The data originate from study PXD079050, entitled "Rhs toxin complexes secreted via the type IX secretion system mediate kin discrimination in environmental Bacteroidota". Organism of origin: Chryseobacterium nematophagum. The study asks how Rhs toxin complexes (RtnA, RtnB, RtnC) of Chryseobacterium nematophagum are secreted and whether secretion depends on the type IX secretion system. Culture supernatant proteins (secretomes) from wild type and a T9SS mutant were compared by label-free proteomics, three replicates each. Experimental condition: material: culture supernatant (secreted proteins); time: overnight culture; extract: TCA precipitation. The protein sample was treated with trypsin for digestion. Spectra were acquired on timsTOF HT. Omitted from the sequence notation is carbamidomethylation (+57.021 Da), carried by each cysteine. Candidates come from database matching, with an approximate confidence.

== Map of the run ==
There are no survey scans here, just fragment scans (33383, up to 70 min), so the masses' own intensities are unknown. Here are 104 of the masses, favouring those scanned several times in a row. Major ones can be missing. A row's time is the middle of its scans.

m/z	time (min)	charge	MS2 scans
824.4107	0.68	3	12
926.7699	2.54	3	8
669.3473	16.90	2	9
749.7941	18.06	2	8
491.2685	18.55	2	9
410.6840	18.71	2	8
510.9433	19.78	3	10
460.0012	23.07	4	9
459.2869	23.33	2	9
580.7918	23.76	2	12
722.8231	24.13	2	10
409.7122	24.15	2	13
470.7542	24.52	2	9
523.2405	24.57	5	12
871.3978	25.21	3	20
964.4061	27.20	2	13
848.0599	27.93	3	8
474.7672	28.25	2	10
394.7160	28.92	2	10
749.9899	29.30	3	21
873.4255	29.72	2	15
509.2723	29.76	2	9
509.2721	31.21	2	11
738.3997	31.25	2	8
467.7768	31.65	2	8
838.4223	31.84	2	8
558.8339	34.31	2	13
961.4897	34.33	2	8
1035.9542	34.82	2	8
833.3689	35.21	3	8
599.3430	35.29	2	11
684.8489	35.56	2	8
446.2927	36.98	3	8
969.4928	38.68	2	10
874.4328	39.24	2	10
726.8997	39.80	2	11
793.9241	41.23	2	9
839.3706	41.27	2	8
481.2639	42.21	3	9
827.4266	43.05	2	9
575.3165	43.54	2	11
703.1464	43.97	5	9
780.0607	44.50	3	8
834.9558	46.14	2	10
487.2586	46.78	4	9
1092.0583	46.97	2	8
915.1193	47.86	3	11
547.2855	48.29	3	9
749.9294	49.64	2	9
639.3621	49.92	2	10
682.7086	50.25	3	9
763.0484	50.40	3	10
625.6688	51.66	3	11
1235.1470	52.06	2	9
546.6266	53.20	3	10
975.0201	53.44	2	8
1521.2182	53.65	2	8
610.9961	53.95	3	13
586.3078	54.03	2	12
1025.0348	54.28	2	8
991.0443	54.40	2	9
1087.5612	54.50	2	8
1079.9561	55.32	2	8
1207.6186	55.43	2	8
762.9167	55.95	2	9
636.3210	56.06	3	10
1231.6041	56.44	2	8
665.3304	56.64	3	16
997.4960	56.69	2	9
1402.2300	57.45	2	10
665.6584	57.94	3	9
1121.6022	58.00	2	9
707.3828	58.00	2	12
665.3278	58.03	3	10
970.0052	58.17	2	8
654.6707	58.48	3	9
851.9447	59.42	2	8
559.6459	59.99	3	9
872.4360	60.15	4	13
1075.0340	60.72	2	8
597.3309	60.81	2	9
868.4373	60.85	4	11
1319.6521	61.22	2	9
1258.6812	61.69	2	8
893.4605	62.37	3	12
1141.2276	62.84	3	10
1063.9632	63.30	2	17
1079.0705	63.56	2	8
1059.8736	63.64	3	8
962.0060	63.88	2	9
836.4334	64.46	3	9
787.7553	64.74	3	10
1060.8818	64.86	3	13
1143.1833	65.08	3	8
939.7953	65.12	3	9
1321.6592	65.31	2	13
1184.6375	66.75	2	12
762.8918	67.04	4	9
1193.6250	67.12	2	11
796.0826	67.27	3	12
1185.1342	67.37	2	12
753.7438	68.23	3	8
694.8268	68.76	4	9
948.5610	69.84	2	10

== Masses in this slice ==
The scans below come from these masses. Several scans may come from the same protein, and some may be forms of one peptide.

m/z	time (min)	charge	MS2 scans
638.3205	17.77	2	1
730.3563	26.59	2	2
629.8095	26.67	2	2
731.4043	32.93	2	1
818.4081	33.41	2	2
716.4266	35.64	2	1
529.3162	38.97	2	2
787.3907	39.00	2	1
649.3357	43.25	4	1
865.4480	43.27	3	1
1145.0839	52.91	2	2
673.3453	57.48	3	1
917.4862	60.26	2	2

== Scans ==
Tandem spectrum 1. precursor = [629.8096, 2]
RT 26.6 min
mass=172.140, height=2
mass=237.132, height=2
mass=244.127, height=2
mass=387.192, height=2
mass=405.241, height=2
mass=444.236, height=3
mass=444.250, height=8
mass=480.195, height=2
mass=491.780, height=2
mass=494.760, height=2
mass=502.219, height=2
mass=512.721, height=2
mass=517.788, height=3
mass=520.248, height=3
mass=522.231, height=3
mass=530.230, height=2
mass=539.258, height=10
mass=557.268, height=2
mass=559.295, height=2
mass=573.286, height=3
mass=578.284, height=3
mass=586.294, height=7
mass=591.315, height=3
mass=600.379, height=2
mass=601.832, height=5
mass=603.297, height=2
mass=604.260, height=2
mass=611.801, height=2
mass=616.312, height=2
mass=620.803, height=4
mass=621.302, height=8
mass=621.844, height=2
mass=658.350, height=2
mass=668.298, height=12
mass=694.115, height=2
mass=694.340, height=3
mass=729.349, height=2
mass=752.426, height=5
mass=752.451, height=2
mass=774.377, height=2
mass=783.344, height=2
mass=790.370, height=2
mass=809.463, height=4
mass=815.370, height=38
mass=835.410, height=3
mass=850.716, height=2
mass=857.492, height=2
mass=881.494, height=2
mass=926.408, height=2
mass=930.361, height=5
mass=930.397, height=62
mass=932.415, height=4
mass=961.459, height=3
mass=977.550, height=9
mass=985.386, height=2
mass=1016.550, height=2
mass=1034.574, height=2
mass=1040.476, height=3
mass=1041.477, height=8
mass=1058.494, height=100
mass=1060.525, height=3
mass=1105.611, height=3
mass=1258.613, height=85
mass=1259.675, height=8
Proposed peptide: SIKDFENSYR
Confidence: 99%
Not ruled out: none in contention
Source protein: Uncharacterized protein (D1632_04415, A0A3M7LDY3)
Peak labels: 1058.494 -> y8; 1258.613 -> precursor; 930.397 -> y7; 815.370 -> y6; 668.298 -> y5; 539.258 -> y4; 444.250 -> b4; 586.294 -> y9^2; 620.803 -> precursor-18^2; 522.231 -> y4-17; 1040.476 -> y8-18; 591.315 -> b5

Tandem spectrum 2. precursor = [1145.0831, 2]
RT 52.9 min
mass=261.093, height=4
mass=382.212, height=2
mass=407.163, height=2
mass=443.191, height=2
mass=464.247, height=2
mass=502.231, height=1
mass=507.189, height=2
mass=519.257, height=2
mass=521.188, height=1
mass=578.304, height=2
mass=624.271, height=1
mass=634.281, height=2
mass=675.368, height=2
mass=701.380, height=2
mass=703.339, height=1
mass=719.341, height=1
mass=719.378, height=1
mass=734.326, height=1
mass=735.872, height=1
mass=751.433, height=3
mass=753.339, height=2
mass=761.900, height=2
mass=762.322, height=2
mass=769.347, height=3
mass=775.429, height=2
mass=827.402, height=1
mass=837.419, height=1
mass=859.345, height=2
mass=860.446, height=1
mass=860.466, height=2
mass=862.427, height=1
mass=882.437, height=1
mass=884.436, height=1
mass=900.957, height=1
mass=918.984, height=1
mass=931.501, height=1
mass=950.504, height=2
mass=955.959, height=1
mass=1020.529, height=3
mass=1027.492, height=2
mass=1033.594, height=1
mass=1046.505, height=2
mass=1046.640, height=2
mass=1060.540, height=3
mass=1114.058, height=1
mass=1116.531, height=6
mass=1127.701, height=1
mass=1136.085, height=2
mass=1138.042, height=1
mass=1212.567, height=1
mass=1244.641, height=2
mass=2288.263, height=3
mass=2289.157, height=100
Proposed peptide: YSLQNYLYAIEASNIAGKDR
Confidence: 90%
Not ruled out: none in contention
Source protein: Uncharacterized protein (D1632_04415, A0A3M7LDY3)
Peak labels: 2289.157 -> precursor; 1116.531 -> b9; 1060.540 -> y10; 769.347 -> b6; 1136.085 -> precursor-18^2; 1027.492 -> b8-18; 1244.641 -> y12; 860.466 -> y8; 578.304 -> y11-18^2; 882.437 -> b7; 931.501 -> y9

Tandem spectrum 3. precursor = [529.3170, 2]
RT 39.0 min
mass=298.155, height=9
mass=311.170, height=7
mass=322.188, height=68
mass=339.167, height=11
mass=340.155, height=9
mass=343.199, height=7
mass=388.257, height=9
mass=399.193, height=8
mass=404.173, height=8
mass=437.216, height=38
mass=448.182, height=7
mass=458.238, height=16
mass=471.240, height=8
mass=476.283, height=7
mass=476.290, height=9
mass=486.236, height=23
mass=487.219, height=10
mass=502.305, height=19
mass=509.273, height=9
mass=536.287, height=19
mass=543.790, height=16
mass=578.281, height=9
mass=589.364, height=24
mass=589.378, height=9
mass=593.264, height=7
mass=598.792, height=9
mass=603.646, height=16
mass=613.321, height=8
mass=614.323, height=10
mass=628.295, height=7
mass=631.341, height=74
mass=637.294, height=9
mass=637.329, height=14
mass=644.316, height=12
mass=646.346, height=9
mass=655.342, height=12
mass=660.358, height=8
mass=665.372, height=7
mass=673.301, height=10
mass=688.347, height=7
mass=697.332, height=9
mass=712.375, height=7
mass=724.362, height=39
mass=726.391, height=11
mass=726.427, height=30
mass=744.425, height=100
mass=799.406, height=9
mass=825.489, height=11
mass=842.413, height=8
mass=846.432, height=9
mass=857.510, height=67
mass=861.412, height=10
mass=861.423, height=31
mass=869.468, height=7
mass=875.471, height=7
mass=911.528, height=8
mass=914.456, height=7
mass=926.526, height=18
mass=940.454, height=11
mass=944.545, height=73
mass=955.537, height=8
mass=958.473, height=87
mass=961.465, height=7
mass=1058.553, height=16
Proposed peptide: LSLIENLQK
Confidence: 99%
Not ruled out: none in contention
Source protein: DUF2314 domain-containing protein (D1632_08685, A0A3M7LCG4)
Peak labels: 744.425 -> y6; 631.341 -> y5; 944.545 -> y8; 857.510 -> y7; 726.427 -> y6-18; 502.305 -> y4; 926.526 -> y8-18; 614.323 -> y5-17; 388.257 -> y3; 613.321 -> y5-18; 911.528 -> b8

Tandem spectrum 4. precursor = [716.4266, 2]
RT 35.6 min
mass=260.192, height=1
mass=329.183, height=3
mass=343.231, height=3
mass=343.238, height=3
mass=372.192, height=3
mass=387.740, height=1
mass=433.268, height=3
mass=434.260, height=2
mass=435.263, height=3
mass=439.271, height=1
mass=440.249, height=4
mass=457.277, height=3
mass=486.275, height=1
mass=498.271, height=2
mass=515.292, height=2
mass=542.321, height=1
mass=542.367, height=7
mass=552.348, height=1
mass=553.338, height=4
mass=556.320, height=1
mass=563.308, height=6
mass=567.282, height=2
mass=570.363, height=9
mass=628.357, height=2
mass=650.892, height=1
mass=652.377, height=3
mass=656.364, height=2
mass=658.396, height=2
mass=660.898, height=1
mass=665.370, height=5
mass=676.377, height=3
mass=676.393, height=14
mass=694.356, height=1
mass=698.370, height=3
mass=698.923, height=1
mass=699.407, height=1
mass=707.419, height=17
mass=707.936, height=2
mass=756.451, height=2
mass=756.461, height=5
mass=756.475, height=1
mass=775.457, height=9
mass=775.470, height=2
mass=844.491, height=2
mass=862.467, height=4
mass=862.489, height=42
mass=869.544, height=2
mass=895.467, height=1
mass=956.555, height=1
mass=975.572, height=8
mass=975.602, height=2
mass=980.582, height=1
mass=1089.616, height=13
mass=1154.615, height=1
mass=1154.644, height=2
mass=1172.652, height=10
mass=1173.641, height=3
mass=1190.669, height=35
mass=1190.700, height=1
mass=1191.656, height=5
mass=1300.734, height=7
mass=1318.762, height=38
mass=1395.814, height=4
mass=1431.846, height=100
Proposed peptide: LKTNISVIESSIK
Confidence: 99%
Not ruled out: none in contention
Source protein: Uncharacterized protein (D1632_04415, A0A3M7LDY3)
Peak labels: 1431.846 -> precursor; 862.489 -> y8; 1318.762 -> y12; 1190.669 -> y11; 707.419 -> precursor-18^2; 676.393 -> y6; 1089.616 -> y10; 1172.652 -> b11; 570.363 -> b5; 775.457 -> y7; 975.572 -> y9; 542.367 -> a5; 1300.734 -> y12-18; 563.308 -> y5; 756.461 -> b7; 440.249 -> b4-17; 553.338 -> b5-17; 343.231 -> b3; 457.277 -> b4; 1173.641 -> y11-17; 329.183 -> internal TNI; 434.260 -> y4; 869.544 -> b8; 1154.644 -> b11-18; 844.491 -> y8-18; 552.348 -> b5-18; 439.271 -> b4-18; 980.582 -> b9-18

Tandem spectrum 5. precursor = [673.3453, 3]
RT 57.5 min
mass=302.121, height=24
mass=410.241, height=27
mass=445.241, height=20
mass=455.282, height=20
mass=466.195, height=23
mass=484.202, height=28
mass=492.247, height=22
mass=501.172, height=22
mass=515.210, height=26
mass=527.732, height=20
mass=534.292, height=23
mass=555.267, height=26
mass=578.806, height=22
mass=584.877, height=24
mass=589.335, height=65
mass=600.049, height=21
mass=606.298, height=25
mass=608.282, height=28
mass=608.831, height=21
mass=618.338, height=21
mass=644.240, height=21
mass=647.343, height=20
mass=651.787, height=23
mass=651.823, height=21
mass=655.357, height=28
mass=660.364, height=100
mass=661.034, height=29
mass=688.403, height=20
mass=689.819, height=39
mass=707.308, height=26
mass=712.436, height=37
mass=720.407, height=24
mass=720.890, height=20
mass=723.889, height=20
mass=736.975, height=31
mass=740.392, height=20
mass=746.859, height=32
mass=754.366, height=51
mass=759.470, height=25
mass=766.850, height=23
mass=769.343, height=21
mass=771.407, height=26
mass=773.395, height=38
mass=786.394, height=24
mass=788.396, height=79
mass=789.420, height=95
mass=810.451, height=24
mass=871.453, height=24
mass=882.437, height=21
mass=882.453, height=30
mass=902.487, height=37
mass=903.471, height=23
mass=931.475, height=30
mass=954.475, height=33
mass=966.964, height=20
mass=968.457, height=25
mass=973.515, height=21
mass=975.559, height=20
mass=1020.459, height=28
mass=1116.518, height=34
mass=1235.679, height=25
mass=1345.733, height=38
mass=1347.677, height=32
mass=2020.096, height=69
Relative to scan 2, the neutral mass is about 271.14 Da lighter. Recurring here: scan 2's b6, b7 and b9. Shifted by that mass: scan 2's y8 to 589.335 (y6 here), y9 to 660.364 (y7 here), y10 to 789.420 (y8 here), y12 to 973.515 (y10 here).
Proposed peptide: YSLQNYLYAIEASNIAGK
Confidence: 99%
Not ruled out: none in contention
Source protein: Uncharacterized protein (D1632_04415, A0A3M7LDY3)
Peak labels: 660.364 -> y7; 789.420 -> y8; 589.335 -> y6; 902.487 -> y9; 1116.518 -> b9; 771.407 -> y8-18; 606.298 -> b5; 492.247 -> b4; 769.343 -> b6; 973.515 -> y10; 882.437 -> b7

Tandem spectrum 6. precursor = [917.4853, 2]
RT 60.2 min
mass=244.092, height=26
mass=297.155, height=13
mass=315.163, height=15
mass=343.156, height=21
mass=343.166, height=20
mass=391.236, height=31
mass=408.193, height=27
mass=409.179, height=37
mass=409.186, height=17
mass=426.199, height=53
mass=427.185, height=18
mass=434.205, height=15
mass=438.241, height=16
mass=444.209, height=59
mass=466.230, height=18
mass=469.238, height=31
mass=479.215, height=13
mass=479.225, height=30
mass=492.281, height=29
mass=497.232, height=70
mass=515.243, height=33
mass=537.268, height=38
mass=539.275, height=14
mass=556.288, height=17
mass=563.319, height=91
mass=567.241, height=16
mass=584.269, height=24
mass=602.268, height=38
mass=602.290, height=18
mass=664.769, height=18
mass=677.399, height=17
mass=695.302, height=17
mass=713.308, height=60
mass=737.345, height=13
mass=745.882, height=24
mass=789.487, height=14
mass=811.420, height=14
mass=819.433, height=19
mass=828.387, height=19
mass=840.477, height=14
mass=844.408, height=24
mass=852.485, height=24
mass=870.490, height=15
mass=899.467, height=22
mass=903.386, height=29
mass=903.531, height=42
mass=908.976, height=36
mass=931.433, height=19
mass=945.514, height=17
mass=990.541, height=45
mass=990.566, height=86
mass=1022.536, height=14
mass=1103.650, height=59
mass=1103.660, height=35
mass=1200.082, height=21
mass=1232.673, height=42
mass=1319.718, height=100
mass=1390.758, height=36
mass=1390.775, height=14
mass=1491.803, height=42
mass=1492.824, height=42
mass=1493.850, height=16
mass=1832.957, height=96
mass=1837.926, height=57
Proposed peptide: ENVTASEISNLIATFPK
Confidence: 99%
Not ruled out: none in contention
Source protein: Uncharacterized protein (D1632_04415, A0A3M7LDY3)
Peak labels: 1319.718 -> y12; 563.319 -> y5; 990.566 -> y9; 497.232 -> b5-18; 713.308 -> b7-18; 444.209 -> b4; 1103.650 -> y10; 426.199 -> b4-18; 1491.803 -> y14; 903.531 -> y8; 1232.673 -> y11; 602.268 -> b6; 1390.758 -> y13; 908.976 -> precursor-17^2; 515.243 -> b5; 391.236 -> y3; 492.281 -> y4; 244.092 -> b2; 584.269 -> b6-18; 844.408 -> b8; 343.166 -> b3; 931.433 -> b9; 427.185 -> b4-17; 315.163 -> a3; 789.487 -> y7

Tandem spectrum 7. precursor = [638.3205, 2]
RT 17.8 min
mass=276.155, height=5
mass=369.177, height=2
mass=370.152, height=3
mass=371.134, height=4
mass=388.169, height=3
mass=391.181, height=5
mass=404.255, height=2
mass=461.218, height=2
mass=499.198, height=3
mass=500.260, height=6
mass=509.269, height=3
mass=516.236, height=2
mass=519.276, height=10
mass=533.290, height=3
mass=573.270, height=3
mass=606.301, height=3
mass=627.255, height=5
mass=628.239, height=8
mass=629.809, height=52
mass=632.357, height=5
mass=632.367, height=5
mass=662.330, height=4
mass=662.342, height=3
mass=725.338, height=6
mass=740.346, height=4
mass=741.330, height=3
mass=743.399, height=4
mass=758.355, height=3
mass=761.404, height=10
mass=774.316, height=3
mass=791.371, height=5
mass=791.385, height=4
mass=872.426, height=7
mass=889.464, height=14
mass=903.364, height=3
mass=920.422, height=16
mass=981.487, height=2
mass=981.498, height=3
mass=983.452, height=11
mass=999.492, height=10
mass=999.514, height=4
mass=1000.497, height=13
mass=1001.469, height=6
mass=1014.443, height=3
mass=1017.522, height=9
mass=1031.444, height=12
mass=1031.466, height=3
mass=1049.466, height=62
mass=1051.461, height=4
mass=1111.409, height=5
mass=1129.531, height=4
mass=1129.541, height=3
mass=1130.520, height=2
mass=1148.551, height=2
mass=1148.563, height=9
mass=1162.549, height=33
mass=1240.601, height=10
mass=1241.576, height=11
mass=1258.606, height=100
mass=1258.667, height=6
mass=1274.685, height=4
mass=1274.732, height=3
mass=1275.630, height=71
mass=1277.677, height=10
Proposed peptide: IIEEEEEKEK
Confidence: 99%
Not ruled out: none in contention
Source protein: DUF2314 domain-containing protein (D1632_08685, A0A3M7LCG4)
Peak labels: 1275.630 -> precursor; 1049.466 -> y8; 629.809 -> precursor-17^2; 1162.549 -> y9; 920.422 -> y7; 1000.497 -> b8; 1031.444 -> y8-18; 983.452 -> b8-17; 725.338 -> b6-18; 276.155 -> y2; 662.330 -> y5; 1129.531 -> b9; 791.385 -> y6; 533.290 -> y4; 573.270 -> y9-17^2; 404.255 -> y3; 516.236 -> y8-18^2

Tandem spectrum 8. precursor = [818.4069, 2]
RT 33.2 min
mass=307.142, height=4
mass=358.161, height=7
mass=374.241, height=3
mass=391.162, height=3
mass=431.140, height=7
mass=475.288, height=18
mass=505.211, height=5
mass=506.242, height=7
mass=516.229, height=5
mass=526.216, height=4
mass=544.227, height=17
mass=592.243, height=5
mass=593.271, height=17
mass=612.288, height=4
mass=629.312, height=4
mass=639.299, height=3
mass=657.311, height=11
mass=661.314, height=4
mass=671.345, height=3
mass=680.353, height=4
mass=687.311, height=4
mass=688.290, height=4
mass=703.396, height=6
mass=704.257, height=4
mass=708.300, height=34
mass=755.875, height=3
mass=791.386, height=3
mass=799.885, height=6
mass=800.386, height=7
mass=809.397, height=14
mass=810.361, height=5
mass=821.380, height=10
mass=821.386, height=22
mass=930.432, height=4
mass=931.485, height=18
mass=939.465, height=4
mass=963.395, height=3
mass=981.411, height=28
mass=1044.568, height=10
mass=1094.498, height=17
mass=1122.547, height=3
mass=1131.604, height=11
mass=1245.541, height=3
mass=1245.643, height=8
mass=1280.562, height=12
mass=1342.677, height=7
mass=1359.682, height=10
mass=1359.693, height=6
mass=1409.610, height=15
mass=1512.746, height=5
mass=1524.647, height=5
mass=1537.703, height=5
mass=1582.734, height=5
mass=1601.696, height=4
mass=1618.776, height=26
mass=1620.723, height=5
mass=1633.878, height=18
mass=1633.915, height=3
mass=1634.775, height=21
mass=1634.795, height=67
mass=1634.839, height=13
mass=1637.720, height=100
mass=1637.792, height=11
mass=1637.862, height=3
Proposed peptide: FENNSLNNEVTNLK
Confidence: 99%
Not ruled out: none in contention
Source protein: Uncharacterized protein (D1632_04415, A0A3M7LDY3)
Peak labels: 475.288 -> y4; 931.485 -> y8; 809.397 -> precursor-18^2; 1131.604 -> y10; 1359.682 -> y12; 1044.568 -> y9; 1245.643 -> y11; 1342.677 -> y12-17; 703.396 -> y6; 592.243 -> b5; 505.211 -> b4; 680.353 -> y12^2; 687.311 -> b6-18; 688.290 -> b6-17; 374.241 -> y3; 391.162 -> b3; 671.345 -> y12-18^2; 1245.541 -> b11-17

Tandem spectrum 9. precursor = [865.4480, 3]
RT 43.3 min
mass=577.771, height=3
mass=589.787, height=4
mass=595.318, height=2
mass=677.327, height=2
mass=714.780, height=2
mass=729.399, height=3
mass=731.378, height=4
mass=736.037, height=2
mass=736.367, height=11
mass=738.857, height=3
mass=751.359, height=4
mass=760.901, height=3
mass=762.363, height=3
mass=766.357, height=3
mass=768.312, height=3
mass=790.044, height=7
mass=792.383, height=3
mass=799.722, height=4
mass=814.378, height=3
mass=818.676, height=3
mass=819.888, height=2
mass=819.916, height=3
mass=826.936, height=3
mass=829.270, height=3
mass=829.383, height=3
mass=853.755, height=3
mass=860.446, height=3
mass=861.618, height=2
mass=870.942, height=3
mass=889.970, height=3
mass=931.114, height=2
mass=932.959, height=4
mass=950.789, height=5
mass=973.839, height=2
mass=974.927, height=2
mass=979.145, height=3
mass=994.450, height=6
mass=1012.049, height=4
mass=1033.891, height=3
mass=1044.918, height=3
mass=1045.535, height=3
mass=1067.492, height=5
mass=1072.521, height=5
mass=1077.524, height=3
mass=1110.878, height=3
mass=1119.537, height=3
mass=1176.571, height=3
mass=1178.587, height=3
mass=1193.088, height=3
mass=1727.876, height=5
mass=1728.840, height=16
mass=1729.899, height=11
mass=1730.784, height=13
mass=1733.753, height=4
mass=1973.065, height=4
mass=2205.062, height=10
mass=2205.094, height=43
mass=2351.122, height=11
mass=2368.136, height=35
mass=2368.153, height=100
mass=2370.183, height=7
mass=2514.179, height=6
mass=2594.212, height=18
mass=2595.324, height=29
Proposed peptide: LIYPNESEEVNKFWLVKDENK
Confidence: 60%
Not ruled out: none in contention
Source protein: DUF2314 domain-containing protein (D1632_08685, A0A3M7LCG4), if the peptide is right
Peak labels: 2368.153 -> y19; 2205.094 -> b18; 2351.122 -> y19-17; 932.959 -> y15^2; 1045.535 -> b17^2

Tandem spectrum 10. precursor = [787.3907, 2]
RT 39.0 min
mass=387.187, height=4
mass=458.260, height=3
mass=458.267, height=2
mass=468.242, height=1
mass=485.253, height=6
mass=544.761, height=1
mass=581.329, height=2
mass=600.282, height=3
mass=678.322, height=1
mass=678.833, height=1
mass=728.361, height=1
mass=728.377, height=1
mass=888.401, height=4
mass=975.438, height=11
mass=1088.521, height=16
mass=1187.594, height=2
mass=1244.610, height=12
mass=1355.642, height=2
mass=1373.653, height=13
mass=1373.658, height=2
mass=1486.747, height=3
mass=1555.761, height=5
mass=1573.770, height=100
Proposed peptide: SLEGVLSCKDFYR
Confidence: 99%
Not ruled out: none in contention
Source protein: DUF2314 domain-containing protein (D1632_08685, A0A3M7LCG4)
Peak labels: 1573.770 -> precursor; 1088.521 -> y8; 1373.653 -> y11; 1244.610 -> y10; 975.438 -> y7; 485.253 -> y3; 387.187 -> b4; 888.401 -> y6; 1486.747 -> y12; 600.282 -> y4; 1187.594 -> y9; 581.329 -> b6-18; 1355.642 -> y11-18; 678.322 -> y11-18^2; 544.761 -> y8^2; 468.242 -> b5-18; 728.377 -> y5

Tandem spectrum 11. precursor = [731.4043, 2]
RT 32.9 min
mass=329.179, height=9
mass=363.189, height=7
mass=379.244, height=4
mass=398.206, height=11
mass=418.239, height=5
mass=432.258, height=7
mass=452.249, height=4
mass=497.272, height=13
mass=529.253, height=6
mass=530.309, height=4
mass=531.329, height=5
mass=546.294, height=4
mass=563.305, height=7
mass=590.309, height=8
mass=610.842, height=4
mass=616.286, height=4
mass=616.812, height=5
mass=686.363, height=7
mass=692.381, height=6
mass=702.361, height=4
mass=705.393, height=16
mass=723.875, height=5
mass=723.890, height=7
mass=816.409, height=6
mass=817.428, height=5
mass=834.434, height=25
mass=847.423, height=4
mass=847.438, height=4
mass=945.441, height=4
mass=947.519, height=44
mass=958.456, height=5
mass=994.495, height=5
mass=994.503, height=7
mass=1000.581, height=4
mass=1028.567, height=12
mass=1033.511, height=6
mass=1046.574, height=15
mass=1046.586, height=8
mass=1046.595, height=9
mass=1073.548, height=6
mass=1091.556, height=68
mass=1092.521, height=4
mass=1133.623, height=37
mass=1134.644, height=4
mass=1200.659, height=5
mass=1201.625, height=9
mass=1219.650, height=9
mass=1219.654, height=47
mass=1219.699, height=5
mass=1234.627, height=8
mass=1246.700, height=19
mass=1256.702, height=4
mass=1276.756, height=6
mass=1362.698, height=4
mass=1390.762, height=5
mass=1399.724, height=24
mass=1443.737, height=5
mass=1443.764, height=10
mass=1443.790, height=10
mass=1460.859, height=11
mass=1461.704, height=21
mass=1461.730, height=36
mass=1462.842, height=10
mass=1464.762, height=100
Proposed peptide: TNISVIESSIKRN[Deamidated]
Confidence: 95%
Not ruled out: none in contention
Source protein: Uncharacterized protein (D1632_04415, A0A3M7LDY3)
Peak labels: 947.519 -> y8; 1133.623 -> y10; 834.434 -> y7; 1246.700 -> y11; 705.393 -> y6; 497.272 -> b5-18; 1028.567 -> y9-18; 398.206 -> b4-18; 329.179 -> b3; 1046.586 -> y9; 816.409 -> y7-18; 418.239 -> y3; 531.329 -> y4

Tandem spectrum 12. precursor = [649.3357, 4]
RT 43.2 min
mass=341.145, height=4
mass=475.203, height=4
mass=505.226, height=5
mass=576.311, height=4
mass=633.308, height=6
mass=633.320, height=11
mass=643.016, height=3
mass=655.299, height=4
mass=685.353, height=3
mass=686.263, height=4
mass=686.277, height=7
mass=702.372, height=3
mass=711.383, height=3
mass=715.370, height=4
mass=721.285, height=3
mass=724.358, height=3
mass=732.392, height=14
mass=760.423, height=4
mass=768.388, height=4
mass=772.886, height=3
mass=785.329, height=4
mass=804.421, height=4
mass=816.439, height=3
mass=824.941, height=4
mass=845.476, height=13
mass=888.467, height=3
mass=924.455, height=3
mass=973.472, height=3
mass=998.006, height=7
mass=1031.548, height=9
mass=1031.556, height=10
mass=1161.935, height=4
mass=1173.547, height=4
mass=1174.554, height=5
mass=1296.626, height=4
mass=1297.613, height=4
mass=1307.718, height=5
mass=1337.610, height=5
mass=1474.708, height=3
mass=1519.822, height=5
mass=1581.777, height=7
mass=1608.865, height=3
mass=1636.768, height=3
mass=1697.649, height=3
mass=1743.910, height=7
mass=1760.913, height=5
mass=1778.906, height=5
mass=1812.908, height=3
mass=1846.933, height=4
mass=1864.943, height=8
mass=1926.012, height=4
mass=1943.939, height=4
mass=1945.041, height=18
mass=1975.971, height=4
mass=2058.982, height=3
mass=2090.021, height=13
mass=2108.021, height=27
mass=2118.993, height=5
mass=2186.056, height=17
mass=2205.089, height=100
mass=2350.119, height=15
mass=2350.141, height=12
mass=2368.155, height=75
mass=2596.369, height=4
Proposed peptide: LIYPNESEEVNKFWLVKDENK
Confidence: 99%
Not ruled out: none in contention
Source protein: DUF2314 domain-containing protein (D1632_08685, A0A3M7LCG4)
Peak labels: 2368.155 -> y19; 2108.021 -> y17; 732.392 -> y6; 845.476 -> y7; 2090.021 -> y17-18; 2350.141 -> y19-18; 633.320 -> y5; 1031.556 -> y8; 1864.943 -> y15; 1519.822 -> y12; 505.226 -> y4; 1174.554 -> b10; 1760.913 -> y14-17; 686.263 -> internal PNESEE; 1846.933 -> y15-18; 824.941 -> y13^2; 760.423 -> y12^2; 1975.971 -> y16-18; 715.370 -> y6-17; 341.145 -> internal PNE; 924.455 -> y15-17^2; 816.439 -> y13-17^2; 702.372 -> y11-17^2

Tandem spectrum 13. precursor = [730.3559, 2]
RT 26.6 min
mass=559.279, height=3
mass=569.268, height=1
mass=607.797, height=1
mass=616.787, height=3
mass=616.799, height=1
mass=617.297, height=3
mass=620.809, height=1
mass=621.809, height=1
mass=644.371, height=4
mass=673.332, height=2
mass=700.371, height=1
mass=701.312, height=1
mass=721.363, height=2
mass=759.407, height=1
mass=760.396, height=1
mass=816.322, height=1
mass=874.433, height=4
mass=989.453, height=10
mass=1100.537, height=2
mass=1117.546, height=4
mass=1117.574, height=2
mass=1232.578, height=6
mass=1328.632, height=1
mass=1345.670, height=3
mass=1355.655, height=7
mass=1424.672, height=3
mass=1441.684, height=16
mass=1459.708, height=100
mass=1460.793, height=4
Proposed peptide: NLDKDDDEILNR
Confidence: 99%
Not ruled out: none in contention
Source protein: Uncharacterized protein (D1632_04415, A0A3M7LDY3)
Peak labels: 1459.708 -> precursor; 989.453 -> y8; 1232.578 -> y10; 874.433 -> y7; 644.371 -> y5; 1117.546 -> y9; 559.279 -> y9^2; 1345.670 -> y11; 616.787 -> y10^2; 673.332 -> y11^2; 721.363 -> precursor-18^2; 1100.537 -> y9-17; 816.322 -> b7; 701.312 -> b6; 759.407 -> y6; 607.797 -> y10-18^2; 1328.632 -> y11-17

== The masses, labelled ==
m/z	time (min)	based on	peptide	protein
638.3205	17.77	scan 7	IIEEEEEKEK	DUF2314 domain-containing protein (A0A3M7LCG4)
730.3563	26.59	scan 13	NLDKDDDEILNR	Uncharacterized protein (A0A3M7LDY3)
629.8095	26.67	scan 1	SIKDFENSYR	Uncharacterized protein (A0A3M7LDY3)
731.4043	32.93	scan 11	TNISVIESSIKRN[Deamidated]	Uncharacterized protein (A0A3M7LDY3)
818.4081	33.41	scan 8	FENNSLNNEVTNLK	Uncharacterized protein (A0A3M7LDY3)
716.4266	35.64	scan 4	LKTNISVIESSIK	Uncharacterized protein (A0A3M7LDY3)
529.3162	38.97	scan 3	LSLIENLQK	DUF2314 domain-containing protein (A0A3M7LCG4)
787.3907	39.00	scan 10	SLEGVLSCKDFYR	DUF2314 domain-containing protein (A0A3M7LCG4)
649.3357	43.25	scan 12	LIYPNESEEVNKFWLVKDENK	DUF2314 domain-containing protein (A0A3M7LCG4)
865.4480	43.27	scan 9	LIYPNESEEVNKFWLVKDENK (uncertain)	DUF2314 domain-containing protein (A0A3M7LCG4), if the peptide is right
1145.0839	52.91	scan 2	YSLQNYLYAIEASNIAGKDR	Uncharacterized protein (A0A3M7LDY3)
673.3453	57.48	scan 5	YSLQNYLYAIEASNIAGK	Uncharacterized protein (A0A3M7LDY3)
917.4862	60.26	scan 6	ENVTASEISNLIATFPK	Uncharacterized protein (A0A3M7LDY3)

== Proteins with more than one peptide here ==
- Scans 1, 2, 4, 5, 6, 8, 11 and 13: 8 peptides of Uncharacterized protein (D1632_04415, A0A3M7LDY3). These scans cover residues 54-114, 122-133 and 138-152 of its 152 residues.
- Scans 3, 7, 10 and 12: 4 peptides of DUF2314 domain-containing protein (D1632_08685, A0A3M7LCG4). These scans cover residues 147-159, 186-194, 210-219 and 225-245 of its 260 residues. Scan 9 may belong here too.